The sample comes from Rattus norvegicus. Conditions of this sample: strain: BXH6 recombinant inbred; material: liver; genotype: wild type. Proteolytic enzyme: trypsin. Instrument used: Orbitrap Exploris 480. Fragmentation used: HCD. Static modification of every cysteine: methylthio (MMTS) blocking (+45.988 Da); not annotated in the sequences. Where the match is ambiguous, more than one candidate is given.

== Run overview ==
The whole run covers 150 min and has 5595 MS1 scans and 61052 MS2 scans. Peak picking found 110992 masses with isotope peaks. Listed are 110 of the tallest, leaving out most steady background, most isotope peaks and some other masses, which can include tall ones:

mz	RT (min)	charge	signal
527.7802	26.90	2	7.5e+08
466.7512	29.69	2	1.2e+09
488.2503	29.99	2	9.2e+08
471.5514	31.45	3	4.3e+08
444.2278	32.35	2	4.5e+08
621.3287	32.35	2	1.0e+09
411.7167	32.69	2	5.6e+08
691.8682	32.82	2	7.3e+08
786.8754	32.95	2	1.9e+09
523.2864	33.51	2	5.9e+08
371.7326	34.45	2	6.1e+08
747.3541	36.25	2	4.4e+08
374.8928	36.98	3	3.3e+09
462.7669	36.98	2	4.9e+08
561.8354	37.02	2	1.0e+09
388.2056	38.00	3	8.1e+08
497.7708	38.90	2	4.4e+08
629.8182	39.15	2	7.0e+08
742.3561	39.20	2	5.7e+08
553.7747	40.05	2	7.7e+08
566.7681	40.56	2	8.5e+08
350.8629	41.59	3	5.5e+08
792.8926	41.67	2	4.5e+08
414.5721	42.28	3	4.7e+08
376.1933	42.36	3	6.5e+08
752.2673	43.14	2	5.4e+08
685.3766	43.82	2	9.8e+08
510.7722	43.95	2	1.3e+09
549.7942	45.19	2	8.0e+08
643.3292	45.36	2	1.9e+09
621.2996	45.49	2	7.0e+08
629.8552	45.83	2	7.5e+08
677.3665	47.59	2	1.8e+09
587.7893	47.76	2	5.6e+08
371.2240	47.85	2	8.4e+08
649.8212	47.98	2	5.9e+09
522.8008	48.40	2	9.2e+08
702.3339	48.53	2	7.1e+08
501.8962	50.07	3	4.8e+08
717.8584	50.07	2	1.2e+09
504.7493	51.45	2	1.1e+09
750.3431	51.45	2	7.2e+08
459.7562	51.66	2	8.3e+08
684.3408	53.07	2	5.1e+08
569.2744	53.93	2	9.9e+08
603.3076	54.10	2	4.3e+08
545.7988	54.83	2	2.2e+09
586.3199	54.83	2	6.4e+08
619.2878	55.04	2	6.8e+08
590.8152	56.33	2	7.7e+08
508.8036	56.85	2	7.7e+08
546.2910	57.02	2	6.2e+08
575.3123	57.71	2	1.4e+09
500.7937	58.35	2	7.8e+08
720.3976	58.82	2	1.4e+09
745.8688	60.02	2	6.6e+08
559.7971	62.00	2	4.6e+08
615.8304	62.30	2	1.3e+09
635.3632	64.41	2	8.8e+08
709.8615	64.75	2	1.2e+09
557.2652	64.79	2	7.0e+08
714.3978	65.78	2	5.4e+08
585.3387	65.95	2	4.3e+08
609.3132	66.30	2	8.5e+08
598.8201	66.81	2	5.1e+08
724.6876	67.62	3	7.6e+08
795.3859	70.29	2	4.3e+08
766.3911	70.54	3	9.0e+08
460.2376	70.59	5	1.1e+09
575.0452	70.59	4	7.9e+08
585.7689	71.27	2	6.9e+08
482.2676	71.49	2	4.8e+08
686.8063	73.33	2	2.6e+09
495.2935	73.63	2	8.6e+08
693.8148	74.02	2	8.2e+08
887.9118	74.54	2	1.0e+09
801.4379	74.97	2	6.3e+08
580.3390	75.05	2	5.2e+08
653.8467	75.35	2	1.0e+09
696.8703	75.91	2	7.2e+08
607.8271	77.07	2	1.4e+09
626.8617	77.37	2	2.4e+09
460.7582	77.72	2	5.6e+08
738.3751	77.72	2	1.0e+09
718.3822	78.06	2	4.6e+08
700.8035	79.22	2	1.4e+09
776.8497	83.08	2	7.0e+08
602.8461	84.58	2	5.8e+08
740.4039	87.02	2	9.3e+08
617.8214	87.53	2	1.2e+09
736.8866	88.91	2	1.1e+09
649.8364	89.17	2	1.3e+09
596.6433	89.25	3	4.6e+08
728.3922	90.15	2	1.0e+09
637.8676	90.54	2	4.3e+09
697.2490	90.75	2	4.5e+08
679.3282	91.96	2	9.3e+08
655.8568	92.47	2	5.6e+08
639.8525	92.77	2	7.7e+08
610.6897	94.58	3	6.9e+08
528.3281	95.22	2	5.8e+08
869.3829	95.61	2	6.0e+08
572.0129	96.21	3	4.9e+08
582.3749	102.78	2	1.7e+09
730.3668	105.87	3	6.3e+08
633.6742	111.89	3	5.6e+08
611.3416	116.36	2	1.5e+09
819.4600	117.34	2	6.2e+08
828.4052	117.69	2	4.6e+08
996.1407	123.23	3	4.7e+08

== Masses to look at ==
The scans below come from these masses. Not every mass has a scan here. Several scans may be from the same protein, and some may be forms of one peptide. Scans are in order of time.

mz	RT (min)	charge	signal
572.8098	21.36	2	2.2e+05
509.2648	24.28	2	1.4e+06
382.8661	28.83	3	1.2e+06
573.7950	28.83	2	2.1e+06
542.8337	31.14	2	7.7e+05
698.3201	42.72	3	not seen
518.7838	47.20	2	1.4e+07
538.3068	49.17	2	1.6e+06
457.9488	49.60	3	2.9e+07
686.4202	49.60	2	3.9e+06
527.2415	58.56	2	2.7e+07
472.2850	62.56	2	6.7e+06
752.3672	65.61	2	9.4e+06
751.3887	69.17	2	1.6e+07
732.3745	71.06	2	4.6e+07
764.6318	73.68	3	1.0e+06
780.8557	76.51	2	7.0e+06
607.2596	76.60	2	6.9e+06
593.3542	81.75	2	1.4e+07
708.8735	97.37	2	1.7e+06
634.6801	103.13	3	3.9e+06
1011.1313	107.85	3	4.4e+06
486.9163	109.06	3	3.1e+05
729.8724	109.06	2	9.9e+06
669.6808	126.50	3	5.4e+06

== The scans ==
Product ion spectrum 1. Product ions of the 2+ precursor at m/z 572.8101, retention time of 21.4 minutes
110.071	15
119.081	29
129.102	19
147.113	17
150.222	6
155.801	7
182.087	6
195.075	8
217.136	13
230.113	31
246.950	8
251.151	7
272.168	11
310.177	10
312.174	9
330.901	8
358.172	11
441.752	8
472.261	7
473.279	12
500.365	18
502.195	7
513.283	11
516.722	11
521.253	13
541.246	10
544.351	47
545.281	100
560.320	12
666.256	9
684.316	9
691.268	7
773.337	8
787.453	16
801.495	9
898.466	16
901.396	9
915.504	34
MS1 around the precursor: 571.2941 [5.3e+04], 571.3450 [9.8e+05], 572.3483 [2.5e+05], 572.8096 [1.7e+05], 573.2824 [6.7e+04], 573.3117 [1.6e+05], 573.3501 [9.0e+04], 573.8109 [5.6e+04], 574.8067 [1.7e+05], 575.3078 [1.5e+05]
Identified fragments:
110.071  immonium H
129.102  y1-H2O
147.113  y1
230.113  b2
310.177  y2
358.172  b3
560.320  y4
787.453  y6
915.504  y7
Putative IDs:
1. TQQVQHIYK [near certain, 99%]
Protein: Integrin subunit alpha L (Itgal, F1LP44)

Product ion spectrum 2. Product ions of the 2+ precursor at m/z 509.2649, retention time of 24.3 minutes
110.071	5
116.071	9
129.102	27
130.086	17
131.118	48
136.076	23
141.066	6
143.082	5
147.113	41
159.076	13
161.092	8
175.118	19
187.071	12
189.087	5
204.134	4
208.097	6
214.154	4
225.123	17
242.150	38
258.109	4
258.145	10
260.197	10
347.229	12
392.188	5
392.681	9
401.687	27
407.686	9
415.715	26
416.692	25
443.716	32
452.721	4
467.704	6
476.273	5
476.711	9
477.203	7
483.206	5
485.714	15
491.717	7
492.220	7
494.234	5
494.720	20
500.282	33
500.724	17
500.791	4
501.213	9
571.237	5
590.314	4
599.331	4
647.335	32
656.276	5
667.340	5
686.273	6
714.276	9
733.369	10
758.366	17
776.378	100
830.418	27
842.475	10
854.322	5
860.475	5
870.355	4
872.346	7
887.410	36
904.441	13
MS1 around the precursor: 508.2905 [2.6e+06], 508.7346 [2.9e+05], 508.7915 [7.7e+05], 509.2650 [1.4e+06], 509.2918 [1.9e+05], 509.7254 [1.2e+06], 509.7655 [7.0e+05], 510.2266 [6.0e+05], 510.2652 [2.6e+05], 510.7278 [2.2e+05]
Identified fragments:
129.102  y1-H2O
130.086  y1-NH3
147.113  y1
159.076  int EG-CO
187.071  int EG
214.154  a2
225.123  b2-NH3
242.150  b2
258.109  int QE
260.197  y2
347.229  y3
443.716  y8-H2O 2+
452.721  y8 2+
476.273  y4
590.314  y5
647.335  y6
758.366  y7-H2O
776.378  y7
887.410  y8-NH3
904.441  y8
Putative IDs:
1. LQEGNESLK [near certain, 99%]
Protein: Signal transducer and activator of transcription (Stat2, Q5XI26)

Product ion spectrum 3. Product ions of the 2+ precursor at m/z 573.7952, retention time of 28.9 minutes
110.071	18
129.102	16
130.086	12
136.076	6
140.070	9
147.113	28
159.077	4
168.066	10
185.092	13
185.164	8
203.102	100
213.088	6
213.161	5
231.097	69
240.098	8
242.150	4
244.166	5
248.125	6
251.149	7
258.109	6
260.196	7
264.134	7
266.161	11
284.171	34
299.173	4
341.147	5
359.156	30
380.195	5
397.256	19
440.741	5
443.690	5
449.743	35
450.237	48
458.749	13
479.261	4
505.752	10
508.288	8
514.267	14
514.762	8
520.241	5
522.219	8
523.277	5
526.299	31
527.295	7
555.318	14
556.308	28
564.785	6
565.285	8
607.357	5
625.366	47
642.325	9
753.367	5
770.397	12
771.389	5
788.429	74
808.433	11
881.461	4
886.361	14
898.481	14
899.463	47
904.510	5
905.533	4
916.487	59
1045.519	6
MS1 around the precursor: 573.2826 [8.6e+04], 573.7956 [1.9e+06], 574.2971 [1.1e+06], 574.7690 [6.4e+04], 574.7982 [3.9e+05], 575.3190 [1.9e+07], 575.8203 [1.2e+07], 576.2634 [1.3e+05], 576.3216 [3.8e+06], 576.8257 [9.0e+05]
Identified fragments:
110.071  immonium H
129.102  y1-H2O
130.086  y1-NH3
136.076  immonium Y
147.113  y1
203.102  a2
213.088  b2-H2O
231.097  b2
240.098  int EQ-H2O
251.149  int LH
258.109  int EQ
266.161  y2-H2O
284.171  y2
341.147  b3-H2O
359.156  b3
380.195  int ELH
397.256  y3
449.743  y7-H2O 2+
450.237  y7-NH3 2+
458.749  y7 2+
479.261  int VELH
508.288  y4-H2O
514.267  y8-H2O 2+
520.241  int EQYV
522.219  b4
526.299  y4
564.785  precursor-H2O 2+
607.357  y5-H2O
625.366  y5
788.429  y6
898.481  y7-H2O
899.463  y7-NH3
916.487  y7
Putative IDs:
1. TEQYVELHK [near certain, 99%]
Protein: Gephyrin (Gphn, Q03555)

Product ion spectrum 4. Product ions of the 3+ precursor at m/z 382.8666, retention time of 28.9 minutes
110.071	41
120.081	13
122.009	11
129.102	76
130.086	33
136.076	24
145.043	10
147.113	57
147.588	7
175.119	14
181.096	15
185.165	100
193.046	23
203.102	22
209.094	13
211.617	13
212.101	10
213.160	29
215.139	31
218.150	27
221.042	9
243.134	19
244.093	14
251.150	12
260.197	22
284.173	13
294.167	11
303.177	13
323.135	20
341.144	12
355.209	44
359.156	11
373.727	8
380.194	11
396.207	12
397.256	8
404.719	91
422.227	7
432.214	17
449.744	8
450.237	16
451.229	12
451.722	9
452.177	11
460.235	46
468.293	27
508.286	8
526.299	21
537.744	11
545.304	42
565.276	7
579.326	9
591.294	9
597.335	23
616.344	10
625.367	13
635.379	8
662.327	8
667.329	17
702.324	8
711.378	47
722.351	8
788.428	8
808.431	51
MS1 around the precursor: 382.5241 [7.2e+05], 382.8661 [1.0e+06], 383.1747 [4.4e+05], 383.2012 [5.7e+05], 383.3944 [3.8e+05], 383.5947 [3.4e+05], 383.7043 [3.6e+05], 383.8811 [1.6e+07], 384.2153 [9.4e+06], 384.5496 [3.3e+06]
The same neutral mass as scan 3, in a different charge state and at about the same time. Recurring here: that scan's b3, y1, y2, y3, y4, y5 and y6.
Identified fragments:
110.071  immonium H
129.102  y1-H2O
130.086  y1-NH3
136.076  immonium Y
147.113  y1
203.102  a2
284.173  y2
341.144  b3-H2O
359.156  b3
380.194  int ELH
397.256  y3
449.744  y7-H2O 2+
450.237  y7-NH3 2+
508.286  y4-H2O
526.299  y4
625.367  y5
788.428  y6
Putative IDs:
1. TEQYVELHK [near certain, 99%]
Protein: Gephyrin (Gphn, Q03555)

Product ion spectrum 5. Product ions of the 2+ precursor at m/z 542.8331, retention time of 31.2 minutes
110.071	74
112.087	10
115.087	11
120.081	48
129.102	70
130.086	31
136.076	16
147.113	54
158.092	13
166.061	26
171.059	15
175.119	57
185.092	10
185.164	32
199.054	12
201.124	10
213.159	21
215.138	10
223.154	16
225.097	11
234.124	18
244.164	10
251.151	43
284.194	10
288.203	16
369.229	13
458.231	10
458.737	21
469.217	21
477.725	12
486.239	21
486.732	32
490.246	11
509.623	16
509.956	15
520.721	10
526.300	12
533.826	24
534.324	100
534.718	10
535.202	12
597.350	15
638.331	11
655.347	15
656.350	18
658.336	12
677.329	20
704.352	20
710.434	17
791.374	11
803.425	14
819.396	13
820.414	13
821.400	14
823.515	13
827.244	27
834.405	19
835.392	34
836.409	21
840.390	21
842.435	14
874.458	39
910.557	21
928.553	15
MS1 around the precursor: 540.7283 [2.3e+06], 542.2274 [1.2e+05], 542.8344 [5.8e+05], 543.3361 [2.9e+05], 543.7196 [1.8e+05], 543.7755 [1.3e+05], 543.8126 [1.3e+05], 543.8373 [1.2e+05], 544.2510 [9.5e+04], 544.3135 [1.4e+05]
Identified fragments:
112.087  immonium R-NH3
158.092  y1-NH3
175.119  y1
526.300  b4
533.826  precursor-H2O 2+
534.324  precursor-NH3 2+
597.350  b5
710.434  b6
823.515  b7
910.557  b8
928.553  y8
Putative IDs:
1. RLQQALLSR [near certain, 99%]
Protein: Abraxas 2, BRISC complex subunit (Abraxas2, D4A415)

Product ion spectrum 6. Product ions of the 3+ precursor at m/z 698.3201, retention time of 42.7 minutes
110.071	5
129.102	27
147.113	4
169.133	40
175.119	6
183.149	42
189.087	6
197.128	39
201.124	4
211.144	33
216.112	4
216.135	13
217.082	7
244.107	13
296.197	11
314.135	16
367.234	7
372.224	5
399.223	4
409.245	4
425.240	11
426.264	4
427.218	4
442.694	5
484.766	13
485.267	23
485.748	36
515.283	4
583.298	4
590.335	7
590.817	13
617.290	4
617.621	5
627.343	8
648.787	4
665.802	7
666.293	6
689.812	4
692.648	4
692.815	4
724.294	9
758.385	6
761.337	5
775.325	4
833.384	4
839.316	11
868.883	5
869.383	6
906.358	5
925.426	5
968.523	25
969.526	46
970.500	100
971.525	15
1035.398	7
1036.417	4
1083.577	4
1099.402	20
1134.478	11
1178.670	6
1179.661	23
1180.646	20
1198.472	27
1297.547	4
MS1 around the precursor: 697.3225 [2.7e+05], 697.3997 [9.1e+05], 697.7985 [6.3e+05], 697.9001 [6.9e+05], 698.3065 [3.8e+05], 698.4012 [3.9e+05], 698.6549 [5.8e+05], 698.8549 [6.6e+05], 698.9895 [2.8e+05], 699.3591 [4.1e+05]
Identified fragments:
110.071  immonium H
175.119  y1
216.112  a2
244.107  b2
442.694  y8 2+
583.298  y5
617.290  y17 3+
617.621  y17 3+ iso1
689.812  b13-NH3 2+
692.648  precursor-NH3 3+
692.815  y13 2+
761.337  y14 2+
868.883  y16 2+
869.383  y16 2+ iso1
925.426  y17 2+
Putative IDs:
1. GWLSQHTGNLDGEDHAAER [very likely, 90%]
Protein: Mitochondrial ribosomal protein S24 (Mrps24, A9UMV2)
Likely also present: SKPIPIMPASPQK (2+, m/z 697.40): y1 147.113, b2 216.135, y3 372.224, y6 627.343, y7 758.385, y9 968.523

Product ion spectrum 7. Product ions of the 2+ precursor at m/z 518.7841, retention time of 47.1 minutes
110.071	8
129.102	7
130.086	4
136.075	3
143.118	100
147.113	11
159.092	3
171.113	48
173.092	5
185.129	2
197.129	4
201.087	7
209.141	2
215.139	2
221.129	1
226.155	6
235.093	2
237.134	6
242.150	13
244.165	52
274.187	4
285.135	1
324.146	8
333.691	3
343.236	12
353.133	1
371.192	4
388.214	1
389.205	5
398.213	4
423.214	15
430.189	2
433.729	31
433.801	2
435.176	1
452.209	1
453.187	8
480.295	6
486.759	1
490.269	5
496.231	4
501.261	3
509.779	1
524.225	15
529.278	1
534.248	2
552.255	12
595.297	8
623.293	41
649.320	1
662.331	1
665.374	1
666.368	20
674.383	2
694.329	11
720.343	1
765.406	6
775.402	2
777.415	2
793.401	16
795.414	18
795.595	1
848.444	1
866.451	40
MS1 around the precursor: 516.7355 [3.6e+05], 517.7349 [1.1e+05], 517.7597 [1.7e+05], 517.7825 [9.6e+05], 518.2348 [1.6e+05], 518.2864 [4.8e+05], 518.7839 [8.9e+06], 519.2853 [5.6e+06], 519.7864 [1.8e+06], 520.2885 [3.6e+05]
Identified fragments:
110.071  immonium H
129.102  y1-H2O
130.086  y1-NH3
143.118  a2
147.113  y1
159.092  immonium W
171.113  b2
173.092  int AE-CO
185.129  int LA
197.129  int VP
201.087  int AE
209.141  int HV-CO
226.155  y2-H2O
237.134  int HV
242.150  b3
244.165  y2
324.146  int WH
333.691  y5 2+
343.236  y3
371.192  b4
389.205  y6-H2O 2+
398.213  y6 2+
423.214  int WHV
433.729  y7 2+
435.176  int EWH-H2O
453.187  int EWH
480.295  y4
490.269  y8 2+
509.779  precursor-H2O 2+
524.225  int AEWH
552.255  int EWHV
666.368  y5
694.329  b6
765.406  a7
793.401  b7
795.414  y6
848.444  y7-H2O
866.451  y7
Putative IDs:
1. GLAEWHVPK [near certain, 99%]
Protein: Kynurenine/alpha-aminoadipate aminotransferase, mitochondrial (Aadat, Q64602)

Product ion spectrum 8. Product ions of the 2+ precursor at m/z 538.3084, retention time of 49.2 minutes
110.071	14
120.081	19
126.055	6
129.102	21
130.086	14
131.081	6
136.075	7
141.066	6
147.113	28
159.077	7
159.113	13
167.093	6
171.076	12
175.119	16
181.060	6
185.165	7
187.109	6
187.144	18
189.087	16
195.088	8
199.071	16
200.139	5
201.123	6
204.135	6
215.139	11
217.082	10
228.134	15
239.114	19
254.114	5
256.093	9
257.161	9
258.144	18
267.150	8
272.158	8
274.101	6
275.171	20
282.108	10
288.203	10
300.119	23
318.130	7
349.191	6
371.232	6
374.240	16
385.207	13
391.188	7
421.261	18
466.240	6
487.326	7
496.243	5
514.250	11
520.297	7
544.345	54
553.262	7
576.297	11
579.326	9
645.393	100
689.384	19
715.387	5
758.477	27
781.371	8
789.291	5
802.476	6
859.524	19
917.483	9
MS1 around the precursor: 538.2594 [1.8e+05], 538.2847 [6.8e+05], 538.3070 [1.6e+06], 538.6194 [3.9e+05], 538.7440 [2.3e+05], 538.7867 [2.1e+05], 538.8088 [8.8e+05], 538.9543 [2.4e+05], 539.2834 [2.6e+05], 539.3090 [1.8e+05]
Identified fragments:
129.102  y1-H2O
130.086  y1-NH3
131.081  int TG-CO
141.066  int TG-H2O
147.113  y1
159.077  int TG
187.144  int TL-CO
189.087  a2
199.071  b2-H2O
200.139  int VQ-CO
215.139  int TL
217.082  b2
228.134  int VQ
257.161  y2-H2O
258.144  y2-NH3
272.158  int LTG
275.171  y2
300.119  b3-H2O
318.130  b3
371.232  y7-NH3 2+
374.240  y3
421.261  y8-H2O 2+
487.326  y4
514.250  b5-H2O
544.345  y5
645.393  y6
758.477  y7
859.524  y8
Putative IDs:
1. ESTLTGLVQK [near certain, 99%]
Protein: Calcium uptake protein 2, mitochondrial (Micu2, F1LMJ8)

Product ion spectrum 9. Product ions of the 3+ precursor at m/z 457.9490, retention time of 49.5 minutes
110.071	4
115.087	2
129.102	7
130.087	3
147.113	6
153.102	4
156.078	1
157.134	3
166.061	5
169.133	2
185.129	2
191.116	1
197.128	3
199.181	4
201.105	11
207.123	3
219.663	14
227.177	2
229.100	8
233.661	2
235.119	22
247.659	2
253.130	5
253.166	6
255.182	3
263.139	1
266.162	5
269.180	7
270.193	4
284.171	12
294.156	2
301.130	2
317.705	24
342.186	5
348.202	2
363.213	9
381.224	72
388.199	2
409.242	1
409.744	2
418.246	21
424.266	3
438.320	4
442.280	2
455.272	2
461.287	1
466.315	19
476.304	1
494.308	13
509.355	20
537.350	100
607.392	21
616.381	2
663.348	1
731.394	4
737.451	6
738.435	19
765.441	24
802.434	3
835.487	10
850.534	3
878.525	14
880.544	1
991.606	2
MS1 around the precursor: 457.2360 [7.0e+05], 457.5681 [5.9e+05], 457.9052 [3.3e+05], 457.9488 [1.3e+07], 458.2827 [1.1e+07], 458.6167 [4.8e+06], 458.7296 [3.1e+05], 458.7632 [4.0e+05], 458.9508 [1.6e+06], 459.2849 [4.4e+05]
Identified fragments:
110.071  immonium H
129.102  y1-H2O
130.087  y1-NH3
147.113  y1
169.133  int PV-CO
191.116  y3 2+
197.128  int PV
199.181  int LI-CO
201.105  int PM-CO
207.123  int PH-CO
227.177  int LI
229.100  int PM
233.661  b4 2+
235.119  int PH
247.659  y4 2+
253.166  b2-NH3
266.162  y2-H2O
269.180  b5 2+
270.193  b2
284.171  y2
317.705  b6 2+
342.186  int PML
348.202  int IPH
363.213  y3-H2O
381.224  y3
418.246  y7 2+
424.266  int RPVA
438.320  a4
461.287  int LIPH
466.315  b4
494.308  y4
509.355  a5
537.350  b5
607.392  y5
737.451  a7
738.435  y6
765.441  b7
835.487  y7
850.534  a8
878.525  b8
991.606  b9
Putative IDs:
1. IRPVAPMLIPHK [near certain, 99%]
Protein: Steroid 17-alpha-hydroxylase/17,20 lyase (Cyp17a1, P11715)

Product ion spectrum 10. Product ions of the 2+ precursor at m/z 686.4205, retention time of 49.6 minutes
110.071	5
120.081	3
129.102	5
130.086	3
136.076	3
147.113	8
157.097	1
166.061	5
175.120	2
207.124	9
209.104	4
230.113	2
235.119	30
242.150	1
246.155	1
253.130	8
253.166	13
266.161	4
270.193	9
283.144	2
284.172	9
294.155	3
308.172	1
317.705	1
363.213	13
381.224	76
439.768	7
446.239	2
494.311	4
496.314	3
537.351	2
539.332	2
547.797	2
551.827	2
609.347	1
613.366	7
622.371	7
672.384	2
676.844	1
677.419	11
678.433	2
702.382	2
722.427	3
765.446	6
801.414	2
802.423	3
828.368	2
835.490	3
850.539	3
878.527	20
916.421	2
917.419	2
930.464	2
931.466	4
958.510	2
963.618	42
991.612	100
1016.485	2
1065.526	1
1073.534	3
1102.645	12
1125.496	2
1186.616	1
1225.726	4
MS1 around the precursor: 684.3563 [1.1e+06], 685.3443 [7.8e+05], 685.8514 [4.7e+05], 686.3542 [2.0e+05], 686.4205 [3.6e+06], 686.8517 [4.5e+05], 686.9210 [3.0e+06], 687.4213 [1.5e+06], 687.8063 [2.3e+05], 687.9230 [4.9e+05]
Same neutral mass as scan 9, in a different charge state and at about the same time. The peaks in common include that scan's b7, b8, b9, y1, y2, y3, y4 and y7.
Identified fragments:
110.071  immonium H
129.102  y1-H2O
130.086  y1-NH3
147.113  y1
207.124  int PH-CO
235.119  int PH
253.166  b2-NH3
266.161  y2-H2O
270.193  b2
284.172  y2
317.705  b6 2+
363.213  y3-H2O
381.224  y3
439.768  b8 2+
494.311  y4
496.314  b9 2+
537.351  b5
551.827  y10 2+
609.347  int PVAPML
613.366  b11 2+
677.419  precursor-H2O 2+
765.446  b7
835.490  y7
850.539  a8
878.527  b8
963.618  a9
991.612  b9
1102.645  y10
1225.726  b11
Putative IDs:
1. IRPVAPMLIPHK [near certain, 99%]
Protein: Steroid 17-alpha-hydroxylase/17,20 lyase (Cyp17a1, P11715)

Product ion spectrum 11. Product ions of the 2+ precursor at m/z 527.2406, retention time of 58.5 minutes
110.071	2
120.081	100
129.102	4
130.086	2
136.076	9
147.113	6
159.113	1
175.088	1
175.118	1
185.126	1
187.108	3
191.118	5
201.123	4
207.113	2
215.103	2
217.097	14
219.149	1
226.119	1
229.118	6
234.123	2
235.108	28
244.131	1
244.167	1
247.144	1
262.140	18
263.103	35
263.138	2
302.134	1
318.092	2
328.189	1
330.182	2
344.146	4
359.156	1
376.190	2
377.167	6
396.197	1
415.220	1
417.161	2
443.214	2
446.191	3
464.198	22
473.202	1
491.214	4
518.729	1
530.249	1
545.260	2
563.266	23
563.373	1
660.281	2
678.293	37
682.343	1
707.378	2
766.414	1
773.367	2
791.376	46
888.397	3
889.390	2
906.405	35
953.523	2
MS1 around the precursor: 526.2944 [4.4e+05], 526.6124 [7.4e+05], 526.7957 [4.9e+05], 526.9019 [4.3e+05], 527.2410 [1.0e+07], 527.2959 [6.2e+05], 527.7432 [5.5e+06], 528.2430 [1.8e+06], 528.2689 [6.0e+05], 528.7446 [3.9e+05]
Identified fragments:
120.081  immonium F
129.102  y1-H2O
130.086  y1-NH3
147.113  y1
159.113  int VS-CO
187.108  int VS
201.123  int DL-CO
215.103  int DV
229.118  int DL
235.108  a2
244.131  y2-H2O
262.140  y2
263.103  b2
302.134  int DVS
318.092  int SDD
328.189  int LDV
344.146  int DLD
359.156  y3-H2O
376.190  b3
377.167  y3
396.197  y7 2+
415.220  int LDVS
417.161  int DVSD
443.214  int DLDV
446.191  y4-H2O
464.198  y4
473.202  b4-H2O
491.214  b4
518.729  precursor-NH3 2+
545.260  y5-H2O
563.266  y5
660.281  y6-H2O
678.293  y6
773.367  y7-H2O
791.376  y7
888.397  y8-H2O
906.405  y8
Putative IDs:
1. FDLDVSDDK [near certain, 99%]
Protein: Steroid 17-alpha-hydroxylase/17,20 lyase (Cyp17a1, P11715)

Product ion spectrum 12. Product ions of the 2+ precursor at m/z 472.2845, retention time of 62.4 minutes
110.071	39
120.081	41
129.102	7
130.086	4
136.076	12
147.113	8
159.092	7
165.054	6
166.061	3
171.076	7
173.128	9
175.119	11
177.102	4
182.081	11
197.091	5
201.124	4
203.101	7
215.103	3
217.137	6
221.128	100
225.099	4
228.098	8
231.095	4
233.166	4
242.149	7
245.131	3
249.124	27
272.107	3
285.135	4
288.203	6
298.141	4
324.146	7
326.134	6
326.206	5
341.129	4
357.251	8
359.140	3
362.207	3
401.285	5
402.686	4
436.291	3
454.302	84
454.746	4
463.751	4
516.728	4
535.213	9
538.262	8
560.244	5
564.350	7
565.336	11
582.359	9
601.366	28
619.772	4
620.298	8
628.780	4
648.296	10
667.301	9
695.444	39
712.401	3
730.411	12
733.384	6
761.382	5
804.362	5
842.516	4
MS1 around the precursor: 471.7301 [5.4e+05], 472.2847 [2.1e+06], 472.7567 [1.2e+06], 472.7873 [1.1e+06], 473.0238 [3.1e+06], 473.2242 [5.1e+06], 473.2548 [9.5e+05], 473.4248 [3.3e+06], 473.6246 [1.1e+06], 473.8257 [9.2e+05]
Identified fragments:
120.081  immonium F
129.102  y1-H2O
130.086  y1-NH3
147.113  y1
221.128  a2
242.149  int LQ
249.124  b2
357.251  y3
362.207  b3
436.291  y4-H2O
454.302  y4
565.336  y5-NH3
582.359  y5
695.444  y6
842.516  y7
Putative IDs:
1. TFLQPPLK [near certain, 99%]
Protein: 60 kDa lysophospholipase (Aspg, O88202)

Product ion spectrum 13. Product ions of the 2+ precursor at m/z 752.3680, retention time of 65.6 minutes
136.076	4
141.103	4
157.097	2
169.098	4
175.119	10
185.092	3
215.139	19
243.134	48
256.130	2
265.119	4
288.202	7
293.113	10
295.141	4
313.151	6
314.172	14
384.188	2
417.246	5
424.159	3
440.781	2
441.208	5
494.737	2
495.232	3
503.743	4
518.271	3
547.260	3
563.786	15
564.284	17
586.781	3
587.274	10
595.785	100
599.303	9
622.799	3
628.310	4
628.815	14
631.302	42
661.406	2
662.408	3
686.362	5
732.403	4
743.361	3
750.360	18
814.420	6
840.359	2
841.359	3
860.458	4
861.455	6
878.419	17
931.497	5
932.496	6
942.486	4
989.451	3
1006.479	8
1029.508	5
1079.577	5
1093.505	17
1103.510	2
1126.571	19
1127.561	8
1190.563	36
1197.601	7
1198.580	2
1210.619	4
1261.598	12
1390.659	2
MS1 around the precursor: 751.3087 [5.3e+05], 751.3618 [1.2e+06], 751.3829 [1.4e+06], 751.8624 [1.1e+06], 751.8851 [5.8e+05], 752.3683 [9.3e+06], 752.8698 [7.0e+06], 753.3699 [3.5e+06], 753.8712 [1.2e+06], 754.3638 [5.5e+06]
Identified fragments:
141.103  int AP-CO
157.097  int PS-CO
169.098  int AP
175.119  y1
185.092  int PS
215.139  a2
243.134  b2
256.130  int APS
288.202  y2
295.141  int PSQ-H2O
313.151  int PSQ
314.172  b3
384.188  int APSQ
417.246  y3
441.208  int PSQQ
494.737  y7-H2O 2+
495.232  y7-NH3 2+
503.743  y7 2+
547.260  y8 2+
563.786  y9-CH4SO 2+
564.284  y4
586.781  y9-H2O 2+
587.274  y9-NH3 2+
595.785  y9 2+
599.303  y10-CH4SO 2+
631.302  y10 2+
686.362  y5-CH4SO
743.361  precursor-H2O 2+
750.360  y5
814.420  y6-CH4SO
878.419  y6
989.451  y7-NH3
1006.479  y7
1029.508  y8-CH4SO
1093.505  y8
1126.571  y9-CH4SO
1190.563  y9
1197.601  y10-CH4SO
1261.598  y10
Putative IDs:
1. LEAPSQQWM(ox)ELR [near certain, 99%]
Protein: 5-hydroxyisourate hydrolase (RGD1309350_predicted, A6HXK1)
Likely also present: YEMFAQTLQQSR (2+, m/z 751.36): b2 293.113, y4 518.271, y6 732.403, y7 860.458, y8 931.497

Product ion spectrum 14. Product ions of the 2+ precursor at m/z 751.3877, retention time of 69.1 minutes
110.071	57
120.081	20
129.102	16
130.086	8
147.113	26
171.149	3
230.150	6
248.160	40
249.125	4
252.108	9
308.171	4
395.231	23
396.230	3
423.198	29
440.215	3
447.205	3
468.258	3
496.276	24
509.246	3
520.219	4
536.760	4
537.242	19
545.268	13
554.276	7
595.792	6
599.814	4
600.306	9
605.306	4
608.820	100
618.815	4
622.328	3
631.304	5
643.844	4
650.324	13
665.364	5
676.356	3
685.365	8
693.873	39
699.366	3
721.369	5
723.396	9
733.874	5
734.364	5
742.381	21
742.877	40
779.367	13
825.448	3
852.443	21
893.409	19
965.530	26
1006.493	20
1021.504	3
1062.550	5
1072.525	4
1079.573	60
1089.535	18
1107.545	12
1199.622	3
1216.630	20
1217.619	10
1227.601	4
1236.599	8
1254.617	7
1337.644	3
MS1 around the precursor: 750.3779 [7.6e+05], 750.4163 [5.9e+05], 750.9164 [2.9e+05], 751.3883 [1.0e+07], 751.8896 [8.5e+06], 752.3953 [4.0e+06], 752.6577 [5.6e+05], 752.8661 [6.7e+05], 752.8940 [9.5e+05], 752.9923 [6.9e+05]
Identified fragments:
110.071  immonium H
120.081  immonium F
129.102  y1-H2O
130.086  y1-NH3
147.113  y1
230.150  y2-H2O
248.160  y2
249.125  int TF
252.108  int HN
308.171  int GIH
395.231  y3
423.198  b4
447.205  b8 2+
496.276  y4
509.246  a5
520.219  b5-NH3
537.242  b5
545.268  b10-H2O 2+
554.276  b10 2+
599.814  y10-H2O 2+
600.306  y10-NH3 2+
608.820  y10 2+
622.328  a6
650.324  b6
665.364  y11 2+
685.365  y12-NH3 2+
693.873  y12 2+
742.381  precursor-H2O 2+
742.877  precursor-NH3 2+
779.367  b7
852.443  y7
893.409  b8
965.530  y8
1006.493  b9
1062.550  y9-NH3
1079.573  y9
1089.535  b10-H2O
1107.545  b10
1216.630  y10
1236.599  b11-H2O
1254.617  b11
1337.644  b12-H2O
Putative IDs:
1. DGIHNLENITFTK [near certain, 99%]
Protein: Proteasome subunit beta type-2 (Psmb2, P40307)

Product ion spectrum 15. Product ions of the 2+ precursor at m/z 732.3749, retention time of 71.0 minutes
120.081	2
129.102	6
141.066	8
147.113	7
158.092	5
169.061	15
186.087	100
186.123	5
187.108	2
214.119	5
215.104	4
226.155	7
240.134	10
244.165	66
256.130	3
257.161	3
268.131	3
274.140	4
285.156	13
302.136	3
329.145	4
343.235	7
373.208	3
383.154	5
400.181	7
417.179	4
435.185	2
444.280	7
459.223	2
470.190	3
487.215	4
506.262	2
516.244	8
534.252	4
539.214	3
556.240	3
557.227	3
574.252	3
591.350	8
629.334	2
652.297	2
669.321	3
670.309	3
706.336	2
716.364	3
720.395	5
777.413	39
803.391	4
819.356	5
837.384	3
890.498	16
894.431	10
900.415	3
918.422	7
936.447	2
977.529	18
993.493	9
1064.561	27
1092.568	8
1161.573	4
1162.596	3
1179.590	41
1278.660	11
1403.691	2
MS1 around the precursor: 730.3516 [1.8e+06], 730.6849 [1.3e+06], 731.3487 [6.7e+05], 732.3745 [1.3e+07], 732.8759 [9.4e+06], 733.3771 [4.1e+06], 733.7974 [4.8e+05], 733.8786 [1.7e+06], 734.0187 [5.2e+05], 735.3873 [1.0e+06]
Identified fragments:
120.081  immonium F
129.102  y1-H2O
147.113  y1
158.092  a2
169.061  b2-NH3
186.087  b2
186.123  int NV-CO
187.108  int VD-CO
214.119  int NV
215.104  int VD
226.155  y2-H2O
244.165  y2
257.161  a3
268.131  b3-NH3
285.156  b3
302.136  int VDS
329.145  int NVD
343.235  y3
383.154  b4-NH3
400.181  b4
435.185  int GEFT
444.280  y4
459.223  a5
470.190  b5-NH3
487.215  b5
556.240  b6-H2O
574.252  b6
591.350  y5
669.321  b7-H2O
670.309  b7-NH3
720.395  y6
777.413  y7
890.498  y8
977.529  y9
1064.561  y10
1161.573  y11-H2O
1179.590  y11
1278.660  y12
Putative IDs:
1. ANVDSSIGEFTVPK [near certain, 99%]
Protein: Steroid 17-alpha-hydroxylase/17,20 lyase (Cyp17a1, P11715)
Likely also present: SSVVVVGQEYLER (2+, m/z 732.89): b3 274.140, b4 373.208, y7 894.431, y8 993.493, y9 1092.568

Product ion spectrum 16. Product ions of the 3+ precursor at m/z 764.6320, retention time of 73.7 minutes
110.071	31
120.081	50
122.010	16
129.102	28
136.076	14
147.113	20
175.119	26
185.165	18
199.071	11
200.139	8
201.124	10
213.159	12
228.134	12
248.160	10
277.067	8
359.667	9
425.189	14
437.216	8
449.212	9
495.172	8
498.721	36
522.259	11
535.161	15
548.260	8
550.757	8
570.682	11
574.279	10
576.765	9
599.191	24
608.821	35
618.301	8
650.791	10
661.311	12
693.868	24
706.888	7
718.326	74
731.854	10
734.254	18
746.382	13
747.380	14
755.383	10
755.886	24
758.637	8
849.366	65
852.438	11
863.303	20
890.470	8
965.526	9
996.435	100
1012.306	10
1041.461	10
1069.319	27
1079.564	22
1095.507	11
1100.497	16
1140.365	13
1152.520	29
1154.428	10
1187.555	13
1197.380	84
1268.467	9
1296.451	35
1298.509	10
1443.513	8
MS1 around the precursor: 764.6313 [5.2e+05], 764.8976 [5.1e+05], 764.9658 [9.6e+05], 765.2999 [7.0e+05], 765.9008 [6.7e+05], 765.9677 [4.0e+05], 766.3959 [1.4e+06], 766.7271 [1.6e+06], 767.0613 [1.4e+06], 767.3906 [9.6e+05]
Identified fragments:
110.071  immonium H
120.081  immonium F
175.119  y1
228.134  int AGV
359.667  y6 2+
425.189  y7 2+
437.216  y3
498.721  y8 2+
535.161  b9 2+
548.260  y9 2+
570.682  b10 2+
574.279  y4
576.765  y10 2+
599.191  b11 2+
661.311  y5
718.326  y6
734.254  b6
758.637  precursor-H2O 3+
849.366  y7
863.303  b7
996.435  y8
1012.306  b8
1069.319  b9
1095.507  y9
1140.365  b10
1152.520  y10
1197.380  b11
1296.451  b12
1443.513  b13
Putative IDs:
1. RECPSDECGAGVFMGSHFDR [near certain, 99%]
Protein: Ubiquitin-ribosomal protein eS31 fusion protein (Rps27a, P62982)

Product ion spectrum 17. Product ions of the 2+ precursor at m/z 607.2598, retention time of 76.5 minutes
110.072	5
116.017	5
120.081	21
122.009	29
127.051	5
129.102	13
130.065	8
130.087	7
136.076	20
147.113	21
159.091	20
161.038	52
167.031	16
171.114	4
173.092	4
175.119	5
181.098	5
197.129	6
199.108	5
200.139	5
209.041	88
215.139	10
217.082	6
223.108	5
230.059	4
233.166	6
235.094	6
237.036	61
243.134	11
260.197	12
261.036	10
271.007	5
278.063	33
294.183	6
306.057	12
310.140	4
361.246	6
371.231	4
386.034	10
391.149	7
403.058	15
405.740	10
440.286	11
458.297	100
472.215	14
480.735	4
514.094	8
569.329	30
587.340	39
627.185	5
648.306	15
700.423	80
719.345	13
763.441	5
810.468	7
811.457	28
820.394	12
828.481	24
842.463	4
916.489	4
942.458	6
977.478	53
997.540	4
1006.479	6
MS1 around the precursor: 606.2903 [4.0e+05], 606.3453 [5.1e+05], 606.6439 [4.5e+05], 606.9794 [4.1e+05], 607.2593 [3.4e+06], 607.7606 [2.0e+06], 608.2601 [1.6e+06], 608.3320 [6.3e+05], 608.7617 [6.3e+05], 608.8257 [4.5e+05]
Identified fragments:
129.102  y1-H2O
130.087  y1-NH3
147.113  y1
171.114  int PT-CO
181.098  int PT-H2O
197.129  int TL-H2O
199.108  int PT
209.041  a2
215.139  int TL
237.036  b2
243.134  int LE
260.197  y2
278.063  int CQ
361.246  y3
386.034  b3
391.149  int CQL
405.740  y7-H2O 2+
440.286  y4-H2O
458.297  y4
514.094  b4
569.329  y5-H2O
587.340  y5
700.423  y6
810.468  y7-H2O
811.457  y7-NH3
828.481  y7
977.478  y8
Putative IDs:
1. SCCQLEPTLK [near certain, 99%]
Protein: D-amino-acid oxidase (Dao, O35078)

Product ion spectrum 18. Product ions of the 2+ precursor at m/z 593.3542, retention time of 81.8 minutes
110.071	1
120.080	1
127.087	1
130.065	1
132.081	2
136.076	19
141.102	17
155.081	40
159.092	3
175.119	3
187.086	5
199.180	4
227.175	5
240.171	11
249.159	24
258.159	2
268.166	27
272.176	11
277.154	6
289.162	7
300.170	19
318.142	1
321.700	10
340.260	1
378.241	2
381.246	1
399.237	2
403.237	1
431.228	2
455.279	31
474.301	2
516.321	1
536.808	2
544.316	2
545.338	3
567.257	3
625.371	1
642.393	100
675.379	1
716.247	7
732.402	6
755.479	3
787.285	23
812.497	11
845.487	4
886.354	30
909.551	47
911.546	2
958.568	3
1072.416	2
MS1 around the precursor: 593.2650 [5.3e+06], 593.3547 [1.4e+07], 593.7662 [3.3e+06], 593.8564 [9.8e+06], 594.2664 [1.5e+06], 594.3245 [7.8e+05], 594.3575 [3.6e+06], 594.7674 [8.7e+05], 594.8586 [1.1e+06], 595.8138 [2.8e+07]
Identified fragments:
127.087  int PG-CO
136.076  immonium Y
155.081  int PG
175.119  y1
249.159  a2
268.166  int PGI
277.154  b2
318.142  int YPG
321.700  y6 2+
378.241  y7 2+
403.237  a4
431.228  b4
455.279  y9 2+
474.301  y4
516.321  a5
536.808  y10 2+
544.316  b5
545.338  y5
625.371  y6-NH3
642.393  y6
755.479  y7
812.497  y8
909.551  y9
Putative IDs:
1. LYPGIPASLVR [near certain, 99%]
Protein: 60 kDa lysophospholipase (Aspg, O88202)
Likely also present: LLLLGSGVGTVR (2+, m/z 592.87): b2 227.175, b3 340.260, y7 675.379, y8 732.402, y9 845.487, y10 958.568

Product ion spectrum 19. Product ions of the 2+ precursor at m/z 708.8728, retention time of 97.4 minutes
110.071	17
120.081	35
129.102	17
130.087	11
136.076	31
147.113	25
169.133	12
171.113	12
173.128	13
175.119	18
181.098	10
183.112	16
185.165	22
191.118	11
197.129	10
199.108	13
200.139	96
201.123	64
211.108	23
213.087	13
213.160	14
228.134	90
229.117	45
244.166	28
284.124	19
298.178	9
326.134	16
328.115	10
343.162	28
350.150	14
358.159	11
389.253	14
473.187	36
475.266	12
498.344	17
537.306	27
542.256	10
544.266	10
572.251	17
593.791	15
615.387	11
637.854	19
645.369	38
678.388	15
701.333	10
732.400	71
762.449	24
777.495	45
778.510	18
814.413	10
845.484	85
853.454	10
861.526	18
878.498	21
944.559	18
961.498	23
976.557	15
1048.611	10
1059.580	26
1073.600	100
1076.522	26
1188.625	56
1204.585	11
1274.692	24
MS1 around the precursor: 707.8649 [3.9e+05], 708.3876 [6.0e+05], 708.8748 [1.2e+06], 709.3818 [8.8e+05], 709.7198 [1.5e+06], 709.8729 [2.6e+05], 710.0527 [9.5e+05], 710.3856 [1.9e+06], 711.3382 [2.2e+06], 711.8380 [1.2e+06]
Identified fragments:
175.119  y1
201.123  a2
211.108  b2-H2O
229.117  b2
358.159  b3
473.187  b4
475.266  y4
544.266  a5
572.251  b5
645.369  y6
732.400  y7
845.484  y8
944.559  y9
1059.580  y10
1188.625  y11
Putative IDs:
1. DIEDVLSGIQTAR [near certain, 99%]
Protein: Calcium uptake protein 2, mitochondrial (Micu2, F1LMJ8)

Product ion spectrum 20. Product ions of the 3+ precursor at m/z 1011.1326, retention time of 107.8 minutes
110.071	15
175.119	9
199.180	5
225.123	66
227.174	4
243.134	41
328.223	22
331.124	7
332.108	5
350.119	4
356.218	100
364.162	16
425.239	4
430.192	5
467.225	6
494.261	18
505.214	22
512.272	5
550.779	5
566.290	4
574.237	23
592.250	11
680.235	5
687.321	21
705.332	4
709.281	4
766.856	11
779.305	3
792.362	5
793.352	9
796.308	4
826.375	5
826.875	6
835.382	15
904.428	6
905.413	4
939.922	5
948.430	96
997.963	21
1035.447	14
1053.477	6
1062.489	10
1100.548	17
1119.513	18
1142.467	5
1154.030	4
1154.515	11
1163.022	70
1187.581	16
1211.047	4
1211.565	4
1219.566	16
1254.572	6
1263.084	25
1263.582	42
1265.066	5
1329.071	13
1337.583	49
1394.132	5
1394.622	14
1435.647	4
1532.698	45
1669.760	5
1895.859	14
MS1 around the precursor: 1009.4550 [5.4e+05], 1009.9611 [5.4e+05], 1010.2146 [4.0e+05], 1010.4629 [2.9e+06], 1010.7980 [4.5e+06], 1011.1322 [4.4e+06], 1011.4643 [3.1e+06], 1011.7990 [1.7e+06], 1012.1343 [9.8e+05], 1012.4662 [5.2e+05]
Identified fragments:
110.071  immonium H
175.119  y1
331.124  int SNE
364.162  int PEH
430.192  int VSNE
467.225  y3
550.779  y9 2+
566.290  y4
709.281  int PEHPCV
766.856  y13 2+
826.375  y14-H2O 2+
826.875  y14-NH3 2+
835.382  y14 2+
904.428  y7
939.922  y16-NH3 2+
948.430  y16 2+
997.963  y17 2+
1053.477  y18-H2O 2+
1062.489  y18 2+
1100.548  y9
1119.513  y19 2+
1154.515  y20-NH3 2+
1163.022  y20 2+
1187.581  y10
1435.647  y12
1532.698  y13
1669.760  y14
1895.859  y16
Putative IDs:
1. (ac)-MSFSIVSNEVPEHPCVSPVSNHVYER [near certain, 98%]
Protein: Pre-mRNA-processing factor 19 (Prpf19, A0A8I6AD08)

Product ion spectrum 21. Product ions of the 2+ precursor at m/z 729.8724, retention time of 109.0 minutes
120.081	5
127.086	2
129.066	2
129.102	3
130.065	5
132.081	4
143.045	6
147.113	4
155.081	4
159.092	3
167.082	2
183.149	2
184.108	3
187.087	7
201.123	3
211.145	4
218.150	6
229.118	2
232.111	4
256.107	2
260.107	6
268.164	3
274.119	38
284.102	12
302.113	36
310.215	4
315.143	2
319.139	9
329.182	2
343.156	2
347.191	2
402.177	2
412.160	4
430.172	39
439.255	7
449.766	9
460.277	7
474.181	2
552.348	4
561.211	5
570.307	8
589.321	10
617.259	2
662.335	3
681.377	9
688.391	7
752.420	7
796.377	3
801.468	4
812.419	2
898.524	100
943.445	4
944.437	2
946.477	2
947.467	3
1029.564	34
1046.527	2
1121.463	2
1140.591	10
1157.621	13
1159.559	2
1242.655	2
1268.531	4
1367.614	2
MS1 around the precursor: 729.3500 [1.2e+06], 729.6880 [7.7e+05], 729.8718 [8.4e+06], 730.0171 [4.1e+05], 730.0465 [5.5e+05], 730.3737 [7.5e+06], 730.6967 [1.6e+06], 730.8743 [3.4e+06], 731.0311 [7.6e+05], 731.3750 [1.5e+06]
Identified fragments:
129.102  y1-H2O
147.113  y1
159.092  immonium W
183.149  int PL-CO
201.123  y2-NH3
211.145  int PL
218.150  y2
229.118  int VE
232.111  int QM-CO
260.107  int QM
274.119  a2
284.102  b2-H2O
302.113  b2
315.143  int WQ
329.182  y3-H2O
347.191  y3
402.177  a3
412.160  b3-H2O
430.172  b3
439.255  int PLVE
449.766  y8 2+
460.277  y4
561.211  b4
570.307  y10-H2O 2+
589.321  y5
681.377  int PLVELE
688.391  y6
801.468  y7
898.524  y8
1029.564  y9
1140.591  y10-NH3
1157.621  y10
Putative IDs:
1. DWQMPLVELEAK [near certain, 99%]
Protein: Interferon-gamma-inducible GTPase Ifgga1 protein (RGD1309362, Q4V797)

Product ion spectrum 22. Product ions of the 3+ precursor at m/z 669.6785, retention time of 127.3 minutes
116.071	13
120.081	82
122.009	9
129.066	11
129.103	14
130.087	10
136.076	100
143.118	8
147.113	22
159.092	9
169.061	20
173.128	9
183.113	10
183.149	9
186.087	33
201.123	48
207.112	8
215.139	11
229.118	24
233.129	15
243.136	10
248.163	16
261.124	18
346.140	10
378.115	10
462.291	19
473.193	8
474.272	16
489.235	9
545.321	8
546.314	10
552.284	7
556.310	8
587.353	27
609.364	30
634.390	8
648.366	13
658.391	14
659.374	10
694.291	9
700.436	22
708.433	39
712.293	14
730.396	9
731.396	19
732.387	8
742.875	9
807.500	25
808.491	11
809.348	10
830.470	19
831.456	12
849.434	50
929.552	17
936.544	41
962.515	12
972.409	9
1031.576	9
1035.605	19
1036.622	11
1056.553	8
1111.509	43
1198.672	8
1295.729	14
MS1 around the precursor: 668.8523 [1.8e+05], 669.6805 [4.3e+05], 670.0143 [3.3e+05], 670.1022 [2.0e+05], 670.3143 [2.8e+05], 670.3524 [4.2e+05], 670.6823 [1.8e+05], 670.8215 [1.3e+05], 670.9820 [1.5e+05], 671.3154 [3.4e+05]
Identified fragments:
116.071  y2-NH3 2+
120.081  immonium F
129.103  y1-H2O
130.087  y1-NH3
136.076  immonium Y
147.113  y1
169.061  b2-NH3
186.087  b2
215.139  int TI
233.129  int YP-CO
248.163  y2
261.124  int YP
462.291  y4
489.235  int PYVE
609.364  y5
648.366  y11 2+
694.291  b6-H2O
708.433  y6
712.293  b6
807.500  y7
809.348  b7
936.544  y8
972.409  b8
1035.605  y9
1198.672  y10
1295.729  y11
Putative IDs:
1. GQESFYPYVEVVFTITK [near certain, 99%]
Protein: 5-hydroxyisourate hydrolase (RGD1309350_predicted, A6HXK1)
Likely also present: EVCLCLLELGR (2+, m/z 670.32): b2 229.118, b3 378.115, y5 587.353, y6 700.436, y7 849.434, y8 962.515, y9 1111.509

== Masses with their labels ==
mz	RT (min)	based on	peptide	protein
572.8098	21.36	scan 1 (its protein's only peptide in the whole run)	TQQVQHIYK	Itgal (rests on one peptide)
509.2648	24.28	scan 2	LQEGNESLK	Stat2
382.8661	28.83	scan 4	TEQYVELHK	Gphn
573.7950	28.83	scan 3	TEQYVELHK	Gphn
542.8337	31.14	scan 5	RLQQALLSR	Abraxas2
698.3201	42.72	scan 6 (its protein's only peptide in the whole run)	GWLSQHTGNLDGEDHAAER	Mrps24 (rests on one peptide)
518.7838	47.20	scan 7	GLAEWHVPK	Aadat
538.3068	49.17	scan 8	ESTLTGLVQK	Micu2
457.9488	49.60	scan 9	IRPVAPMLIPHK	Cyp17a1
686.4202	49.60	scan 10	IRPVAPMLIPHK	Cyp17a1
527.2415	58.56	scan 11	FDLDVSDDK	Cyp17a1
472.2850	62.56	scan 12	TFLQPPLK	Aspg
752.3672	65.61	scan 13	LEAPSQQWM(ox)ELR	5-hydroxyisourate hydrolase (A6HXK1)
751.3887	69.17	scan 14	DGIHNLENITFTK	Psmb2
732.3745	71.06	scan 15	ANVDSSIGEFTVPK	Cyp17a1
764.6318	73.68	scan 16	RECPSDECGAGVFMGSHFDR	Rps27a
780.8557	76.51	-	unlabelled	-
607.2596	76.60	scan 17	SCCQLEPTLK	Dao
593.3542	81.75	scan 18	LYPGIPASLVR	Aspg
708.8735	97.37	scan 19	DIEDVLSGIQTAR	Micu2
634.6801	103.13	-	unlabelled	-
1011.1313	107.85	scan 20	(ac)-MSFSIVSNEVPEHPCVSPVSNHVYER	Prpf19
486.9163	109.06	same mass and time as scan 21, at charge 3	DWQMPLVELEAK	Interferon-gamma-inducible GTPase Ifgga1 protein (Q4V797)
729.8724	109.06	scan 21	DWQMPLVELEAK	Interferon-gamma-inducible GTPase Ifgga1 protein (Q4V797)
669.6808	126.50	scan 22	GQESFYPYVEVVFTITK	5-hydroxyisourate hydrolase (A6HXK1)

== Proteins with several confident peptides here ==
- Scans 8 and 19: 2 peptides of Calcium uptake protein 2, mitochondrial (Micu2, F1LMJ8). These scans cover residues 91-100 and 157-169 of its 460 residues.
- Scans 9, 10, 11 and 15: 3 peptides of Steroid 17-alpha-hydroxylase/17,20 lyase (Cyp17a1, P11715). These scans cover residues 362-387 and 462-470 of its 507 residues.
- Scans 12 and 18: 2 peptides of 60 kDa lysophospholipase (Aspg, O88202). These scans cover residues 243-261 of its 564 residues.
- Scans 13 and 22: 2 peptides of 5-hydroxyisourate hydrolase (RGD1309350_predicted, A6HXK1). These scans cover residues 72-83 and 121-137 of its 159 residues.